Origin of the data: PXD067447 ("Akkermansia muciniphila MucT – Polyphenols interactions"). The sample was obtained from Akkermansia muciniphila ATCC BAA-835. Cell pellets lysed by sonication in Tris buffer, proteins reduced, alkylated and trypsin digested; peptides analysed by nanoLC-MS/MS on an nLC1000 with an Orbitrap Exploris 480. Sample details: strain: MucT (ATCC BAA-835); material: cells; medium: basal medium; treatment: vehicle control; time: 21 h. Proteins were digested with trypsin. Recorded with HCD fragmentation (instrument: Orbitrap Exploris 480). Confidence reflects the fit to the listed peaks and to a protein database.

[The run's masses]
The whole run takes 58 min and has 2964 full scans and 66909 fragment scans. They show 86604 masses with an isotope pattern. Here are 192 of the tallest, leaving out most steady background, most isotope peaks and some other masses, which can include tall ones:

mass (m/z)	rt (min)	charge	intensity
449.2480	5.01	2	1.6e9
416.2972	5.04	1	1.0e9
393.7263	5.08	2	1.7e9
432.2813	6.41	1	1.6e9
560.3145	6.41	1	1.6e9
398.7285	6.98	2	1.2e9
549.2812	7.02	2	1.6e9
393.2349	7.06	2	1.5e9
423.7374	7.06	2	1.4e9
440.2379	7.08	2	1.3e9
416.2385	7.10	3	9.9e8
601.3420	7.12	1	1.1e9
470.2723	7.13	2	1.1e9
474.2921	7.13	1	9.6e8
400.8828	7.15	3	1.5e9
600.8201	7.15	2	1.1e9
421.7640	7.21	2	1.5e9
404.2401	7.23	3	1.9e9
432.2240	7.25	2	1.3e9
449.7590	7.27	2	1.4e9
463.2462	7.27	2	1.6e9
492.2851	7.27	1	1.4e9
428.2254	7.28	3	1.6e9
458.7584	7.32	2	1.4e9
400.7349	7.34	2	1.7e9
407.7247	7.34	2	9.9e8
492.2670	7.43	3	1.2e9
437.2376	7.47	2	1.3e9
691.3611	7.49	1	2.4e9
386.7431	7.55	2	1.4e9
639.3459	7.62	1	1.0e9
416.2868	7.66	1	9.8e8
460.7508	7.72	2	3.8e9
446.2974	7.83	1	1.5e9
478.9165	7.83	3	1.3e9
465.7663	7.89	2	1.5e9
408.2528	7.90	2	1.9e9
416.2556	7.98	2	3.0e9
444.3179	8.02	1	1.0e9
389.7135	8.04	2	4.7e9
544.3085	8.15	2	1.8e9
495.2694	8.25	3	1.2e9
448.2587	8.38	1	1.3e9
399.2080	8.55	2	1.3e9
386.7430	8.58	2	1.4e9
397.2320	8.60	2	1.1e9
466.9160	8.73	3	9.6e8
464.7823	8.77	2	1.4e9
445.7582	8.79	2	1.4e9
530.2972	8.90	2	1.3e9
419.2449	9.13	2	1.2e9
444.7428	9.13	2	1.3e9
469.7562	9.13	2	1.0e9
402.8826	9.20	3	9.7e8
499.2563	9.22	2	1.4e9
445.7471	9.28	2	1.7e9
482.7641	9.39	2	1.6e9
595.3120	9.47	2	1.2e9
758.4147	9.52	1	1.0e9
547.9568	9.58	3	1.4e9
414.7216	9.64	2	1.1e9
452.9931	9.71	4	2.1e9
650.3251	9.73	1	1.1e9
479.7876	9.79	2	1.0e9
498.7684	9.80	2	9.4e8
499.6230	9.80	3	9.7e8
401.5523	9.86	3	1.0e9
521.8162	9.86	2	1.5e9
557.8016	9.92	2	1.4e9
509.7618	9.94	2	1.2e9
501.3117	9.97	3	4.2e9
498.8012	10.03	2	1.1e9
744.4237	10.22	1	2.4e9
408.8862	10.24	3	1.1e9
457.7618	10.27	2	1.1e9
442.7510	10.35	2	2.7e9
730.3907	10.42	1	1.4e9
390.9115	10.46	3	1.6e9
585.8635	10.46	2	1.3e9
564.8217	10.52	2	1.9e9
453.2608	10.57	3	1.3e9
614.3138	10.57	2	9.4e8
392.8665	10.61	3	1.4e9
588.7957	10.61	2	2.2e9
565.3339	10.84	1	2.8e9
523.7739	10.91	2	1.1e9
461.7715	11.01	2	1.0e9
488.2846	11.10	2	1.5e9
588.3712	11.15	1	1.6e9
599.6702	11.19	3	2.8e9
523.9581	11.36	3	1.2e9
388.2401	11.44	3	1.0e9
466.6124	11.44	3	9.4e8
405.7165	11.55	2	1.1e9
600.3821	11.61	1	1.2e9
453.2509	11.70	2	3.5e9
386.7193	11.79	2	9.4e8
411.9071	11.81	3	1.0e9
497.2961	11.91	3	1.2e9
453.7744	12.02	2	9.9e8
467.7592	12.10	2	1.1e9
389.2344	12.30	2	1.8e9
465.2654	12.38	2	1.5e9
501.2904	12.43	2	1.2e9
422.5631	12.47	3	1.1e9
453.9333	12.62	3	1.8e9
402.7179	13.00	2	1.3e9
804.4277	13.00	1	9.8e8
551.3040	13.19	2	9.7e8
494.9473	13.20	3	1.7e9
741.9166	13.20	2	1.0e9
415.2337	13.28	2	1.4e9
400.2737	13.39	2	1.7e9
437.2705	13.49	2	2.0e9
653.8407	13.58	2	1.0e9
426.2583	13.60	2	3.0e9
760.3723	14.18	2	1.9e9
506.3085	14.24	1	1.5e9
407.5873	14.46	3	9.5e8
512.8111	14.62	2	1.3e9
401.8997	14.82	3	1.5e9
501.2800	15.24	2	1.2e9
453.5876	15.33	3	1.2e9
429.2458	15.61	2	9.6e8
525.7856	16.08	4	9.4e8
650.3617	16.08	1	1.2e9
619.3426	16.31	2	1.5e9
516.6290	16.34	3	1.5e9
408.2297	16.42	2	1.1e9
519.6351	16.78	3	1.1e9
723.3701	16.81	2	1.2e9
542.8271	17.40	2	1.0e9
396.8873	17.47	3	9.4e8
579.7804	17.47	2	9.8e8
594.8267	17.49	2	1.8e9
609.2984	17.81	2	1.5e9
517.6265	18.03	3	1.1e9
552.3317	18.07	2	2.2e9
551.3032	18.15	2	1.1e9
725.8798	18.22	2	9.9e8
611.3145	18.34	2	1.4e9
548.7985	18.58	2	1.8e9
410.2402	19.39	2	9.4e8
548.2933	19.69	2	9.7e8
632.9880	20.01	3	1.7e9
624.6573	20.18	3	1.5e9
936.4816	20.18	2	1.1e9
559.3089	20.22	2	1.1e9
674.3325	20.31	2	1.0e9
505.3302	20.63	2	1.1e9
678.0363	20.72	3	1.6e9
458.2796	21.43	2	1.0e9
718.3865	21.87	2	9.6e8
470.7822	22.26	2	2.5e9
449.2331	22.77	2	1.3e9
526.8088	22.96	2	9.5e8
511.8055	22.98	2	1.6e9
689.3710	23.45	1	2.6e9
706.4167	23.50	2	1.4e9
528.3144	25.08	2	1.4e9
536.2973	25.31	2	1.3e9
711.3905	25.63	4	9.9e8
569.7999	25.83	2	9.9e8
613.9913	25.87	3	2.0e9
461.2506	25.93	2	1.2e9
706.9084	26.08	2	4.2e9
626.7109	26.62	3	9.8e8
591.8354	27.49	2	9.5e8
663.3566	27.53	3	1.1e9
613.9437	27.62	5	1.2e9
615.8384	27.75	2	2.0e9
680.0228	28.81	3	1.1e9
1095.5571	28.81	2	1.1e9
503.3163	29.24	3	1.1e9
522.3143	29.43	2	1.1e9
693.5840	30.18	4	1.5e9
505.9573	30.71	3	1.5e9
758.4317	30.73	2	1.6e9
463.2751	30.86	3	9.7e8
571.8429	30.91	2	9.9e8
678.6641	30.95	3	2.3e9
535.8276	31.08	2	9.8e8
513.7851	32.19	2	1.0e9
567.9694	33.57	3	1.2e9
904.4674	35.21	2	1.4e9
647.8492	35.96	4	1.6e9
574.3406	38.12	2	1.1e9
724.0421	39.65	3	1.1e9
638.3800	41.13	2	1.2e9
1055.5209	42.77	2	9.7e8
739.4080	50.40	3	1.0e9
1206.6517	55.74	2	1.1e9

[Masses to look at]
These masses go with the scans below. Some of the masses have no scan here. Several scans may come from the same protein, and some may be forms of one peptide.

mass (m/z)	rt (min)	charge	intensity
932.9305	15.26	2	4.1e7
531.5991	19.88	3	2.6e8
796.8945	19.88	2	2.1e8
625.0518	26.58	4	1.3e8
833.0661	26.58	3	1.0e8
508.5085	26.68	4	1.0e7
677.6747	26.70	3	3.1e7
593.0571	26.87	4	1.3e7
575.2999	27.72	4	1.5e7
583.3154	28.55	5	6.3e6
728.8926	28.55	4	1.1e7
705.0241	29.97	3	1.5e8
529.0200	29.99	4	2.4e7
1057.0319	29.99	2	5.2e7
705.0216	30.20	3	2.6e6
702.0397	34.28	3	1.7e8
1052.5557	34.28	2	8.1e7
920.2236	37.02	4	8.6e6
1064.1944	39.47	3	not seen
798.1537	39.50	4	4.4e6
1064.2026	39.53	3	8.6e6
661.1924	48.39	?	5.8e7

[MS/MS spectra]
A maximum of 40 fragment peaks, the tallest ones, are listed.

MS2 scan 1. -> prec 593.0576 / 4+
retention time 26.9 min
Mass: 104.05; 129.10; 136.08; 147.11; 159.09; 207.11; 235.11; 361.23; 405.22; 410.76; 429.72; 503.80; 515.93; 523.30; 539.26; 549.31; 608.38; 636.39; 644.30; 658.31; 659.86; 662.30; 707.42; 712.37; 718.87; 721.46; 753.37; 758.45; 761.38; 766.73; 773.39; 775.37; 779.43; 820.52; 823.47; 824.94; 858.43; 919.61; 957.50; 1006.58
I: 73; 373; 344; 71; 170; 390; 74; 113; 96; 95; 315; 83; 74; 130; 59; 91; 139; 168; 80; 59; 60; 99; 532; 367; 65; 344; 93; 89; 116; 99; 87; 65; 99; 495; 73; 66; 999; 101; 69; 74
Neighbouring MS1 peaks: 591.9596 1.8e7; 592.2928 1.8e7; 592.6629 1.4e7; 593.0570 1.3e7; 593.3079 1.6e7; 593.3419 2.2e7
Ranked matches:
1) AYGC[+71.0371]DDKVKPSQWLAIYRGK [35%]
2) another sequence or form [65%]
From: PA14 domain-containing protein (Amuc_1246, B2URI6), if the peptide is right
Matched peaks:
147.11 y(1)
523.30 y(4)
636.39 y(5)
707.42 y(6)
410.76 y(7)++
1006.58 y(8)
503.80 y(8)++
659.86 y(11)++
712.37 y(18)+++
766.73 y(19)+++
235.11 b(2)
775.37 b(13)++
129.10 y(1)-H2O
207.11 a(2)
136.08 imm Y
159.09 imm W

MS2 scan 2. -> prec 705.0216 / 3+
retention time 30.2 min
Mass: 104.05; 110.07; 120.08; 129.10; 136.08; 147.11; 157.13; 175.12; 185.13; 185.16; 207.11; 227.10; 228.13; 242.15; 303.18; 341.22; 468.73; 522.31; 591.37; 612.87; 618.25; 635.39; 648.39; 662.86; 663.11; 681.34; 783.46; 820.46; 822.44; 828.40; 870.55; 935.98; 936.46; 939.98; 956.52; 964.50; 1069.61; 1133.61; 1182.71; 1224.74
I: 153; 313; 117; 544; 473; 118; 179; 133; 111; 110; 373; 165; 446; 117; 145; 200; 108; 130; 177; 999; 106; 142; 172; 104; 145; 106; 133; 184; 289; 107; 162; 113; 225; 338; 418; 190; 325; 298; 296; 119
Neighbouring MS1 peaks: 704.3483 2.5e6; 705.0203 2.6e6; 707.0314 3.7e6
Ranked matches:
1) AYGCDDKVKPSQWLAIYR [90%]
From: PA14 domain-containing protein (Amuc_1246, B2URI6)
Matched peaks:
175.12 y(1)
522.31 y(4)
635.39 y(5)
1133.61 y(9)
939.98 y(16)++
681.34 y(17)+++
207.11 a(2)
136.08 imm Y

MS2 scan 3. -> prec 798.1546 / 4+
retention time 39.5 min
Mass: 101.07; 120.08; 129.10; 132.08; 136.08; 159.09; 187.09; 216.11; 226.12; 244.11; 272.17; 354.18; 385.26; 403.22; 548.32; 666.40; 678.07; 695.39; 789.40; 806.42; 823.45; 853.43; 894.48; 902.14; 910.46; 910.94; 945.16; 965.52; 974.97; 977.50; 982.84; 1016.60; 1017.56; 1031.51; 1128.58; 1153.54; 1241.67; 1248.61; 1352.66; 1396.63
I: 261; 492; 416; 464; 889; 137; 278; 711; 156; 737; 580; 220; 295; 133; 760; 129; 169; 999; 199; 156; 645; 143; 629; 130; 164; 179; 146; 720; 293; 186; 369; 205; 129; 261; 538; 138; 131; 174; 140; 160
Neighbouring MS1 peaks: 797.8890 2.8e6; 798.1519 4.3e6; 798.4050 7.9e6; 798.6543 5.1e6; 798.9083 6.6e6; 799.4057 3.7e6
Ranked matches:
1) GWNESELNRFYKAPQQLYAAQFYIPR [90%]
From: PA14 domain-containing protein (Amuc_1246, B2URI6)
Matched peaks:
272.17 y(2)
385.26 y(3)
548.32 y(4)
695.39 y(5)
823.45 y(6)
894.48 y(7)
965.52 y(8)
1128.58 y(9)
1241.67 y(10)
982.84 y(24)+++
244.11 b(2)
1396.63 b(11)
910.94 b(15)++
974.97 b(16)++
1031.51 b(17)++
806.42 y(6)-NH3
216.11 a(2)
226.12 internal-PQ
354.18 internal-PQQ
101.07 imm Q
120.08 imm F
136.08 imm Y
159.09 imm W

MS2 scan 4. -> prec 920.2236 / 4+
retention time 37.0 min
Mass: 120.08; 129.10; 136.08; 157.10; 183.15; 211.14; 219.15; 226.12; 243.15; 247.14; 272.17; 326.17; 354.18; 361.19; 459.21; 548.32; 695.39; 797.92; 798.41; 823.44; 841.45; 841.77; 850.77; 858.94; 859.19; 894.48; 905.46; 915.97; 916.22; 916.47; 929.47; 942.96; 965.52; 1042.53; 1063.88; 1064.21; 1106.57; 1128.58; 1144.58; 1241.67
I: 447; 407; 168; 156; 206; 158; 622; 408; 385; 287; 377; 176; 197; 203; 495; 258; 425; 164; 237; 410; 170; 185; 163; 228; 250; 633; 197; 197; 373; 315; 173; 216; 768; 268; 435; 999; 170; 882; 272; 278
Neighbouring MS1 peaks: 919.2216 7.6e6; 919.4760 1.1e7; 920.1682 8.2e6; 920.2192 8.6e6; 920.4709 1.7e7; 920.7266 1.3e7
Against scan 3, this peptide measures about 488.28 Da heavier. Recurring here: scan 3's y(2), y(4), y(5), y(6), y(7), y(8), y(9) and y(10).
Ranked matches:
1) FVNKGWNESELNRFYKAPQQLYAAQFYIPR [90%]
From: PA14 domain-containing protein (Amuc_1246, B2URI6)
Matched peaks:
272.17 y(2)
548.32 y(4)
695.39 y(5)
823.44 y(6)
894.48 y(7)
965.52 y(8)
1128.58 y(9)
1241.67 y(10)
797.92 y(13)++
1063.88 y(26)+++
1106.57 y(27)+++
1144.58 y(28)+++
247.14 b(2)
361.19 b(3)
942.96 b(15)++
1042.53 b(17)++
850.77 b(21)+++
219.15 a(2)
915.97 precursor-NH3++++
183.15 internal-IP-CO
211.14 internal-IP
226.12 internal-PQ
243.15 internal-NK
354.18 internal-PQQ
459.21 internal-ESEL
120.08 imm F
136.08 imm Y
916.22 precursor-NH3++++ M+1
916.47 precursor-NH3++++ M+2
1064.21 y(26)+++ M+1

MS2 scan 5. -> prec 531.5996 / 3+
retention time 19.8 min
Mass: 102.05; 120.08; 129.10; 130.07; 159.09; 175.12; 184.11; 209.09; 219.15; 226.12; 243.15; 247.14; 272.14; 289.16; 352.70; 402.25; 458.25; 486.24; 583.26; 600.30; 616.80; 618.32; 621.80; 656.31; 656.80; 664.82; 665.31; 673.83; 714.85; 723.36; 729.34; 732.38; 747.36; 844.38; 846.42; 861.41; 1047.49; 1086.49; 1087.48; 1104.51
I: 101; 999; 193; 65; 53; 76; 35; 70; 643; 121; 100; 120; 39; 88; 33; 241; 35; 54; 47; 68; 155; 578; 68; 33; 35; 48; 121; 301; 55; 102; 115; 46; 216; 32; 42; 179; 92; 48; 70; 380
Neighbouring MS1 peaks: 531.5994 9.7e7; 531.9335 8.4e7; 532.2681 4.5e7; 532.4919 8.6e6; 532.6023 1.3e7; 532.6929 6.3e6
Ranked matches:
1) FVNKGWNESELNR [99%]
From: PA14 domain-containing protein (Amuc_1246, B2URI6)
Matched peaks:
175.12 y(1)
289.16 y(2)
402.25 y(3)
618.32 y(5)
747.36 y(6)
861.41 y(7)
1047.49 y(8)
1104.51 y(9)
616.80 y(10)++
673.83 y(11)++
723.36 y(12)++
247.14 b(2)
732.38 b(6)
846.42 b(7)
272.14 y(2)-NH3
844.38 y(7)-NH3
1086.49 y(9)-H2O
1087.48 y(9)-NH3
664.82 y(11)-H2O++
665.31 y(11)-NH3++
714.85 y(12)-NH3++
219.15 a(2)
243.15 internal-NK
486.24 internal-NKGW
102.05 imm E
120.08 imm F
159.09 imm W

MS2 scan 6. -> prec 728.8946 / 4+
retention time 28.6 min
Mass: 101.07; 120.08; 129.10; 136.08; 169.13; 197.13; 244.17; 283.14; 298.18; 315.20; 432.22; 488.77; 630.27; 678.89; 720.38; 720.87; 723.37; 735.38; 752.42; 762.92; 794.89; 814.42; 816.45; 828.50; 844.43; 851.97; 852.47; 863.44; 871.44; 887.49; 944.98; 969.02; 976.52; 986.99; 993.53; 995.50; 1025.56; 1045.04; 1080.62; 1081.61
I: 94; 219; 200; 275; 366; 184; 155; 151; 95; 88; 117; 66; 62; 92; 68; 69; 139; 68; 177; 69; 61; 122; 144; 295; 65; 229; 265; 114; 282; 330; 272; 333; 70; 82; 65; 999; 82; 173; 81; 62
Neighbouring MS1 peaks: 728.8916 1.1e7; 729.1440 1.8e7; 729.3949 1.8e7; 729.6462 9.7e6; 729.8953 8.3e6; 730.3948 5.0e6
Ranked matches:
1) FYKAPQQLYAAQFYIPRTPAKDAPK [90%]
From: PA14 domain-containing protein (Amuc_1246, B2URI6)
Matched peaks:
244.17 y(2)
315.20 y(3)
1080.62 y(10)
678.89 y(12)++
752.42 y(13)++
816.45 y(14)++
851.97 y(15)++
887.49 y(16)++
969.02 y(17)++
1025.56 y(18)++
735.38 b(6)
863.44 b(7)
432.22 b(7)++
976.52 b(8)
488.77 b(8)++
129.10 y(1)-H2O
298.18 y(3)-NH3
283.14 a(2)
101.07 imm Q
120.08 imm F
136.08 imm Y
852.47 y(15)++ M+1

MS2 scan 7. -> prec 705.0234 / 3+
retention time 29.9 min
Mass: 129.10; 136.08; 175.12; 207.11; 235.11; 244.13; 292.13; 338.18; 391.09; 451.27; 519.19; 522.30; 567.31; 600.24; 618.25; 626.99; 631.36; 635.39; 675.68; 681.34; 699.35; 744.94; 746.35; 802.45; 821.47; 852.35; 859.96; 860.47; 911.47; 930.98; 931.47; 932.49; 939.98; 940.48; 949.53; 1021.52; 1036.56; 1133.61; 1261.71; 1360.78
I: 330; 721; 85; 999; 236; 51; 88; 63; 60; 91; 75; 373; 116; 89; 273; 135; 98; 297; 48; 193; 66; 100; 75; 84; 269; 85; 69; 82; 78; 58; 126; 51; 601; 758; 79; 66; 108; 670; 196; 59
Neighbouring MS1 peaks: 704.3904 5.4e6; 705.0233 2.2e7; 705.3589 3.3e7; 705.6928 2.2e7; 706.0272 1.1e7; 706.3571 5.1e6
Same precursor as scan 2 and at about the same time. Shared peaks include that scan's y(1), y(4), y(5), y(9), y(16)++ and y(17)+++.
Ranked matches:
1) AYGCDDKVKPSQWLAIYR [99%]
From: PA14 domain-containing protein (Amuc_1246, B2URI6)
Matched peaks:
175.12 y(1)
338.18 y(2)
451.27 y(3)
522.30 y(4)
635.39 y(5)
821.47 y(6)
949.53 y(7)
1036.56 y(8)
1133.61 y(9)
567.31 y(9)++
1261.71 y(10)
631.36 y(10)++
1360.78 y(11)
744.94 y(12)++
802.45 y(13)++
859.96 y(14)++
911.47 y(15)++
939.98 y(16)++
626.99 y(16)+++
1021.52 y(17)++
681.34 y(17)+++
235.11 b(2)
292.13 b(3)
852.35 b(8)
930.98 y(16)-H2O++
931.47 y(16)-NH3++
207.11 a(2)
699.35 precursor-NH3+++
244.13 internal-DK
391.09 internal-GCDD
136.08 imm Y
860.47 y(14)++ M+1
940.48 y(16)++ M+1

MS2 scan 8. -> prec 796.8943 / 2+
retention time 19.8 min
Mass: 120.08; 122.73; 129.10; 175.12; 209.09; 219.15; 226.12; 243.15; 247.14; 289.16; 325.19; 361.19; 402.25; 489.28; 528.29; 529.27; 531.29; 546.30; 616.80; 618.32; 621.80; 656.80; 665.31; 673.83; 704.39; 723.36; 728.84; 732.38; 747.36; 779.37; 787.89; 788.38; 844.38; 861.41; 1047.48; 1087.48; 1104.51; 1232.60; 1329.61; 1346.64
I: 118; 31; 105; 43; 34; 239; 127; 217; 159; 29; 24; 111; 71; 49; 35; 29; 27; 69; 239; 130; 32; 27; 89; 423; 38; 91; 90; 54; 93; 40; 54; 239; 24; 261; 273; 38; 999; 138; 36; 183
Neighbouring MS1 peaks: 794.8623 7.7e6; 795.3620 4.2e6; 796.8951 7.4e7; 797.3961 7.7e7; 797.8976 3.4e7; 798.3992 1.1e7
Same neutral mass as scan 5, in a different charge state and at about the same time. The peaks in common include that scan's y(5), y(6), y(7), y(8), y(9), y(10)++, y(11)++ and y(12)++.
Ranked matches:
1) FVNKGWNESELNR [99%]
From: PA14 domain-containing protein (Amuc_1246, B2URI6)
Matched peaks:
175.12 y(1)
289.16 y(2)
402.25 y(3)
531.29 y(4)
618.32 y(5)
747.36 y(6)
861.41 y(7)
1047.48 y(8)
1104.51 y(9)
1232.60 y(10)
616.80 y(10)++
1346.64 y(11)
673.83 y(11)++
723.36 y(12)++
247.14 b(2)
361.19 b(3)
489.28 b(4)
546.30 b(5)
732.38 b(6)
844.38 y(7)-NH3
1087.48 y(9)-NH3
1329.61 y(11)-NH3
665.31 y(11)-NH3++
528.29 b(5)-H2O
529.27 b(5)-NH3
219.15 a(2)
704.39 a(6)
787.89 precursor-H2O++
788.38 precursor-NH3++
243.15 internal-NK
120.08 imm F

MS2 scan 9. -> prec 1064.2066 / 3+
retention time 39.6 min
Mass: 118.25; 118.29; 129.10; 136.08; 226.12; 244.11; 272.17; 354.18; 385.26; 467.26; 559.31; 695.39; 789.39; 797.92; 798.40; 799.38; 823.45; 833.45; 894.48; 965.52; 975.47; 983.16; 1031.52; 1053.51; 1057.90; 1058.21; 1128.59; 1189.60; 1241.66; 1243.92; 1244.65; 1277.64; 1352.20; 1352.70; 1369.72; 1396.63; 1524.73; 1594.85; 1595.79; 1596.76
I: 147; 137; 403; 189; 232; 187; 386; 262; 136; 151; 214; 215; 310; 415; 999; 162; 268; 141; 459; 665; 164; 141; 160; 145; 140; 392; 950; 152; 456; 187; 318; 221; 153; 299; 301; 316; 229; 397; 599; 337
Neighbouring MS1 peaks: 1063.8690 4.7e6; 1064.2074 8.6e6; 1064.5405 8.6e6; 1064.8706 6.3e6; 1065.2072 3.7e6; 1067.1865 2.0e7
Ranked matches:
1) GWNESELNRFYKAPQQLYAAQFYIPR isolated at M+1 [99%]
From: PA14 domain-containing protein (Amuc_1246, B2URI6)
Matched peaks:
272.17 y(2)
385.26 y(3)
695.39 y(5)
823.45 y(6)
894.48 y(7)
965.52 y(8)
1128.59 y(9)
1241.66 y(10)
1369.72 y(11)
1594.85 y(13)
797.92 y(13)++
833.45 y(14)++
1352.20 y(22)++
244.11 b(2)
1396.63 b(11)
1524.73 b(12)
798.40 b(13)++
1031.52 b(17)++
1352.70 y(11)-NH3
789.39 b(13)-H2O++
1058.21 precursor-NH3+++
226.12 internal-PQ
354.18 internal-PQQ
467.26 internal-PQQL
136.08 imm Y

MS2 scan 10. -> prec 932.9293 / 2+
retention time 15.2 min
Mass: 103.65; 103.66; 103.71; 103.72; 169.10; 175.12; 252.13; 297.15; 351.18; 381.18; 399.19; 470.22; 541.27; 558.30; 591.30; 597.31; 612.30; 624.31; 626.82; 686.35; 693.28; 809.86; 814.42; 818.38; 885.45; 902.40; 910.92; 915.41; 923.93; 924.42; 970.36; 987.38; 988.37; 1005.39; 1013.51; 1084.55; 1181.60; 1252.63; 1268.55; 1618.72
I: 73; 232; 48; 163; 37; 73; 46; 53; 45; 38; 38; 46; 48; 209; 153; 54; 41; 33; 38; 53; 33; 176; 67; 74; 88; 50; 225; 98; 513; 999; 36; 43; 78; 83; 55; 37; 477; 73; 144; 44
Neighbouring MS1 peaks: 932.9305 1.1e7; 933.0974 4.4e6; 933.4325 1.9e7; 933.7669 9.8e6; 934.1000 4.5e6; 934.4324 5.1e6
Ranked matches:
1) QTPGGRPTNMNMNQYR [60%]
2) another sequence or form [40%]
From: PA14 domain-containing protein (Amuc_1246, B2URI6), if the peptide is right
Matched peaks:
175.12 y(1)
1268.55 y(10)
818.38 y(14)++
597.31 b(6)
1618.72 y(14)-NH3
809.86 y(14)-NH3++
923.93 precursor-H2O++
924.42 precursor-NH3++
Likely co-fragmented peptide: MNNETENTAPATEAAAPAQAQQPATGGR [z=3] - y(6) 558.30, y(7) 686.35, y(8) 814.42, y(9) 885.45, b(9) 1005.39, y(10) 1013.51, y(11) 1084.55, y(12) 1181.60, y(13) 1252.63

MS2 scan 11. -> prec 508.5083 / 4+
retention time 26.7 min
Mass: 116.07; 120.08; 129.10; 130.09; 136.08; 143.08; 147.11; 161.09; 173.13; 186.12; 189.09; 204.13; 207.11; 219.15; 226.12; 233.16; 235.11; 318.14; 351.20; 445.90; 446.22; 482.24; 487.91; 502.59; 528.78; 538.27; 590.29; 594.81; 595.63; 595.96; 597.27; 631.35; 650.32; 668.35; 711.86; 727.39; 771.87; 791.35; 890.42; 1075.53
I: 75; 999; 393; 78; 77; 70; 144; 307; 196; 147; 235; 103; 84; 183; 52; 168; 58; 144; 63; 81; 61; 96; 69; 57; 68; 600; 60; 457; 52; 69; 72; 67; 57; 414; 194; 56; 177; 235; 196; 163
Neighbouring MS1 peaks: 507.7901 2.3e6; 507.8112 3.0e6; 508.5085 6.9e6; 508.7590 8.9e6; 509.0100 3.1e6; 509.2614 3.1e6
Ranked matches:
1) FVNKGWNESELNRFYK [90%]
From: PA14 domain-containing protein (Amuc_1246, B2URI6)
Matched peaks:
147.11 y(1)
727.39 y(5)
528.78 y(8)++
650.32 y(10)++
771.87 y(12)++
595.63 y(14)+++
129.10 y(1)-H2O
130.09 y(1)-NH3
219.15 a(2)
120.08 imm F
136.08 imm Y
595.96 y(14)+++ M+1
Likely co-fragmented peptide: TSFIGKVGHDMFGK [z=3] - b(2) 189.09, y(2) 204.13, y(3) 351.20, y(4) 482.24, y(5) 597.27, y(7) 791.35, y(8) 890.42, y(10) 1075.53

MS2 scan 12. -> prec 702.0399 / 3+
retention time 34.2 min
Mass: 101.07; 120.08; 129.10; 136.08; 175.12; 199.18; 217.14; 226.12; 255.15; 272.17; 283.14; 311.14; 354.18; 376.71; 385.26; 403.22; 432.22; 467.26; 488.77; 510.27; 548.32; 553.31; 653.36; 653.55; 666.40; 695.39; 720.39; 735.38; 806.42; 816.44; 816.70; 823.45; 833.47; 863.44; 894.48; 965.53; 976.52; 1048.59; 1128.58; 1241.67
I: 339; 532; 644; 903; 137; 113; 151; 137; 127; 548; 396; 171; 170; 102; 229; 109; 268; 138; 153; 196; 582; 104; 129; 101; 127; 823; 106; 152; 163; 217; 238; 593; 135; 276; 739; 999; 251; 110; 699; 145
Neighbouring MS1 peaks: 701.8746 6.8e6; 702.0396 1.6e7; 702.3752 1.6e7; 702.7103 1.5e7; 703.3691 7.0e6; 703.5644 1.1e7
Relative to scan 6, this peptide measures about 808.45 Da lighter. The peaks in common include that scan's b(6), b(7), b(7)++, b(8) and b(8)++. Shifted by that mass: that scan's y(10) to 272.17 (y(2) here).
Ranked matches:
1) FYKAPQQLYAAQFYIPR [99%]
From: PA14 domain-containing protein (Amuc_1246, B2URI6)
Matched peaks:
175.12 y(1)
272.17 y(2)
385.26 y(3)
548.32 y(4)
695.39 y(5)
823.45 y(6)
894.48 y(7)
965.53 y(8)
1128.58 y(9)
1241.67 y(10)
311.14 b(2)
510.27 b(4)
735.38 b(6)
863.44 b(7)
432.22 b(7)++
976.52 b(8)
488.77 b(8)++
255.15 y(2)-NH3
806.42 y(6)-NH3
283.14 a(2)
226.12 internal-PQ
354.18 internal-PQQ
467.26 internal-PQQL
101.07 imm Q
120.08 imm F
136.08 imm Y

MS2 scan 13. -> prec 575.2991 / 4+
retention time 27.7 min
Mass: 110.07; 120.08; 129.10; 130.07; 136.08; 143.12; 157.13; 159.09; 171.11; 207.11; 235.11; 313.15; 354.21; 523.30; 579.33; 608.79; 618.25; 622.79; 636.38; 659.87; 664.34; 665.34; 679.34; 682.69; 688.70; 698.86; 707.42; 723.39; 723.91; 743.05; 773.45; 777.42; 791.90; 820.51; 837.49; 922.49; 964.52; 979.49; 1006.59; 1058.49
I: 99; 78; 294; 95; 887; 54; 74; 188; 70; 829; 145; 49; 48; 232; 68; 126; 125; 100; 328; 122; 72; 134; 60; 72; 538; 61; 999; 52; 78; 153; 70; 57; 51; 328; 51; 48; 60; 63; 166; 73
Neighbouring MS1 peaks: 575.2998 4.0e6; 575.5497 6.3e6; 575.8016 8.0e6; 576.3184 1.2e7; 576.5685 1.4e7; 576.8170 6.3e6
Against scan 7, this peptide measures about 185.12 Da heavier. Shared peaks include scan 7's b(2). Moved by the same mass: that scan's y(2) to 523.30 (y(4) here), y(3) to 636.38 (y(5) here), y(4) to 707.42 (y(6) here), y(5) to 820.51 (y(7) here), y(6) to 1006.59 (y(8) here).
Ranked matches:
1) AYGCDDKVKPSQWLAIYRGK [99%]
From: PA14 domain-containing protein (Amuc_1246, B2URI6)
Matched peaks:
523.30 y(4)
636.38 y(5)
707.42 y(6)
354.21 y(6)++
820.51 y(7)
1006.59 y(8)
659.87 y(11)++
723.91 y(12)++
773.45 y(13)++
837.49 y(14)++
688.70 y(18)+++
743.05 y(19)+++
235.11 b(2)
129.10 y(1)-H2O
207.11 a(2)
313.15 internal-PSQ
136.08 imm Y
159.09 imm W

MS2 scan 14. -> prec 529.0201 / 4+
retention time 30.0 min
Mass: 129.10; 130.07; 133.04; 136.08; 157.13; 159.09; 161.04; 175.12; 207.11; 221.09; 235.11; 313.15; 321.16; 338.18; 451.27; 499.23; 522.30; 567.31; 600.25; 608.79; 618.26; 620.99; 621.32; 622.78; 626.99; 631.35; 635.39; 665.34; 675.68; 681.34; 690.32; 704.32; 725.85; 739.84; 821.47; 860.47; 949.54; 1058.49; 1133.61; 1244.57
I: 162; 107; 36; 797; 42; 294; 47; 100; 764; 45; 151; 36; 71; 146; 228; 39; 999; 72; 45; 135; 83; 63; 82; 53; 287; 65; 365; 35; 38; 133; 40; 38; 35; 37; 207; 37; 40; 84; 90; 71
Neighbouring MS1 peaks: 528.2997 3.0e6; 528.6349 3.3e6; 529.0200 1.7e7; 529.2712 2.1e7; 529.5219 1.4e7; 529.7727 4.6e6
The same neutral mass as scan 7, in a different charge state and at about the same time. Shared peaks include scan 7's y(4), y(5), y(6), y(9), y(9)++, y(10)++, y(16)+++ and y(17)+++.
Ranked matches:
1) AYGCDDKVKPSQWLAIYR [99%]
From: PA14 domain-containing protein (Amuc_1246, B2URI6)
Matched peaks:
175.12 y(1)
338.18 y(2)
451.27 y(3)
522.30 y(4)
635.39 y(5)
821.47 y(6)
1133.61 y(9)
567.31 y(9)++
631.35 y(10)++
626.99 y(16)+++
681.34 y(17)+++
235.11 b(2)
739.84 b(13)++
321.16 y(2)-NH3
207.11 a(2)
133.04 internal-GC-CO
161.04 internal-GC
221.09 internal-YG
313.15 internal-PSQ
499.23 internal-PSQW
136.08 imm Y
159.09 imm W

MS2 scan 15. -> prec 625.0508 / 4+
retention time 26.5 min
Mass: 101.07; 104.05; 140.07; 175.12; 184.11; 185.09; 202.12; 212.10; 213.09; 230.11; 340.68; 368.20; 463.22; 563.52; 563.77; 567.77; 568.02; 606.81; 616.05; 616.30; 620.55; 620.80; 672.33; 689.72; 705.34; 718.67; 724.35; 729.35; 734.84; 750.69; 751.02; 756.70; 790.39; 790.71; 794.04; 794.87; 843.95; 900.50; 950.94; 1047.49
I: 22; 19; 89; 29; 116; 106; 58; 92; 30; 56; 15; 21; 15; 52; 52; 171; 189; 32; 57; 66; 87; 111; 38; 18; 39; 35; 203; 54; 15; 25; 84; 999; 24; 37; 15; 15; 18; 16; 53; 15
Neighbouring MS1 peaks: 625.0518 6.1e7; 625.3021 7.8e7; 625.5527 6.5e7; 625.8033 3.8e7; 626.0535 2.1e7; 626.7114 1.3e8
Ranked matches:
1) QTPGGRPTNMNMNQYREFLSR [99%]
From: PA14 domain-containing protein (Amuc_1246, B2URI6)
Matched peaks:
175.12 y(1)
606.81 y(9)++
672.33 y(10)++
729.35 y(11)++
794.87 y(12)++
950.94 y(15)++
705.34 y(17)+++
724.35 y(18)+++
756.70 y(19)+++
567.77 y(19)++++
230.11 b(2)
212.10 b(2)-H2O
213.09 b(2)-NH3
101.07 a(1)
202.12 a(2)
620.55 precursor-H2O++++
620.80 precursor-NH3++++
368.20 internal-PGGR
104.05 imm M
568.02 y(19)++++ M+1

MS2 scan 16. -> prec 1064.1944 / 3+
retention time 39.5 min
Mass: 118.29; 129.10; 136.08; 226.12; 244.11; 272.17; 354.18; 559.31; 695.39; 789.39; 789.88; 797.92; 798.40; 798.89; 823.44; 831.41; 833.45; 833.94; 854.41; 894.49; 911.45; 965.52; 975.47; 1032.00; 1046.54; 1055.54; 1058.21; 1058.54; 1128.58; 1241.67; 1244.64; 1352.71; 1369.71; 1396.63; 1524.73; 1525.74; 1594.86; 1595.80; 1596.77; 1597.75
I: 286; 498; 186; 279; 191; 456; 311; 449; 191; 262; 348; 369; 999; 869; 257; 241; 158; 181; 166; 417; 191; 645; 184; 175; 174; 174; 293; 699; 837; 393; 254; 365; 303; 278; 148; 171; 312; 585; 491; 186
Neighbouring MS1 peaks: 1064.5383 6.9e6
Relative to scan 3, this peptide measures about 0.97 Da heavier. Recurring here: scan 3's b(11), y(2), y(5), y(6), y(7), y(8), y(9) and y(10). Moved by the same mass, divided by the ion's charge: that scan's b(16)++ to 975.47, b(17)++ to 1032.00.
Ranked matches:
1) GWNESELNRFYKAPQ[+0.9840]QLYAAQFYIPR [65%]
2) GWNESELNRFYKAPQQ[+0.9840]LYAAQFYIPR [20%]
The peaks do not settle the modification site.
From: PA14 domain-containing protein (Amuc_1246, B2URI6)
Matched peaks for the first candidate:
272.17 y(2)
695.39 y(5)
823.44 y(6)
894.49 y(7)
965.52 y(8)
1128.58 y(9)
1241.67 y(10)
1369.71 y(11)
1595.80 y(13)
798.40 y(13)++
833.94 y(14)++
1244.64 y(20)++
1352.71 y(22)++
244.11 b(2)
1396.63 b(11)
1524.73 b(12)
975.47 b(16)++
1032.00 b(17)++
789.39 b(13)-H2O++
789.88 b(13)-NH3++
1058.54 precursor-NH3+++
136.08 imm Y
1525.74 b(12) M+1

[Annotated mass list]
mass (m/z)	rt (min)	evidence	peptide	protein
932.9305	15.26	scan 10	QTPGGRPTNMNMNQYR (uncertain)	PA14 domain-containing protein (B2URI6), if the peptide is right
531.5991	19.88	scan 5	FVNKGWNESELNR	PA14 domain-containing protein (B2URI6)
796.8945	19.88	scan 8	FVNKGWNESELNR	PA14 domain-containing protein (B2URI6)
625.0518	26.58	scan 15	QTPGGRPTNMNMNQYREFLSR	PA14 domain-containing protein (B2URI6)
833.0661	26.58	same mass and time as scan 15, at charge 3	QTPGGRPTNMNMNQYREFLSR	PA14 domain-containing protein (B2URI6)
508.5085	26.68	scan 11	FVNKGWNESELNRFYK	PA14 domain-containing protein (B2URI6)
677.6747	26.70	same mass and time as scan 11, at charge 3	FVNKGWNESELNRFYK	PA14 domain-containing protein (B2URI6)
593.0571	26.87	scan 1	AYGC[+71.0371]DDKVKPSQWLAIYRGK (only a guess)	PA14 domain-containing protein (B2URI6), if the peptide is right
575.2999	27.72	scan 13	AYGCDDKVKPSQWLAIYRGK	PA14 domain-containing protein (B2URI6)
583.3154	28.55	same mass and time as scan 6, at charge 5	FYKAPQQLYAAQFYIPRTPAKDAPK	PA14 domain-containing protein (B2URI6)
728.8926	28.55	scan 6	FYKAPQQLYAAQFYIPRTPAKDAPK	PA14 domain-containing protein (B2URI6)
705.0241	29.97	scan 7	AYGCDDKVKPSQWLAIYR	PA14 domain-containing protein (B2URI6)
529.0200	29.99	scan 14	AYGCDDKVKPSQWLAIYR	PA14 domain-containing protein (B2URI6)
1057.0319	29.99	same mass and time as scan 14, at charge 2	AYGCDDKVKPSQWLAIYR	PA14 domain-containing protein (B2URI6)
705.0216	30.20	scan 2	AYGCDDKVKPSQWLAIYR	PA14 domain-containing protein (B2URI6)
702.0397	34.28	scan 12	FYKAPQQLYAAQFYIPR	PA14 domain-containing protein (B2URI6)
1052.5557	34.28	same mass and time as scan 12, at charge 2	FYKAPQQLYAAQFYIPR	PA14 domain-containing protein (B2URI6)
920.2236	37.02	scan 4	FVNKGWNESELNRFYKAPQQLYAAQFYIPR	PA14 domain-containing protein (B2URI6)
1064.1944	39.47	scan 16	GWNESELNRFYKAPQ[+0.9840]QLYAAQFYIPR (site uncertain)	PA14 domain-containing protein (B2URI6)
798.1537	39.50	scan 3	GWNESELNRFYKAPQQLYAAQFYIPR	PA14 domain-containing protein (B2URI6)
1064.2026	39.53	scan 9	GWNESELNRFYKAPQQLYAAQFYIPR isolated at M+1	PA14 domain-containing protein (B2URI6)
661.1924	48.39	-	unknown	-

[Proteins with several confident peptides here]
- Scans 2, 3, 4, 5, 6, 7, 8, 9, 11, 12, 13, 14, 15 and 16: 9 peptides of PA14 domain-containing protein (Amuc_1246, B2URI6). These scans cover residues 159-237 of its 415 residues. Scans 1 and 10 may belong here too.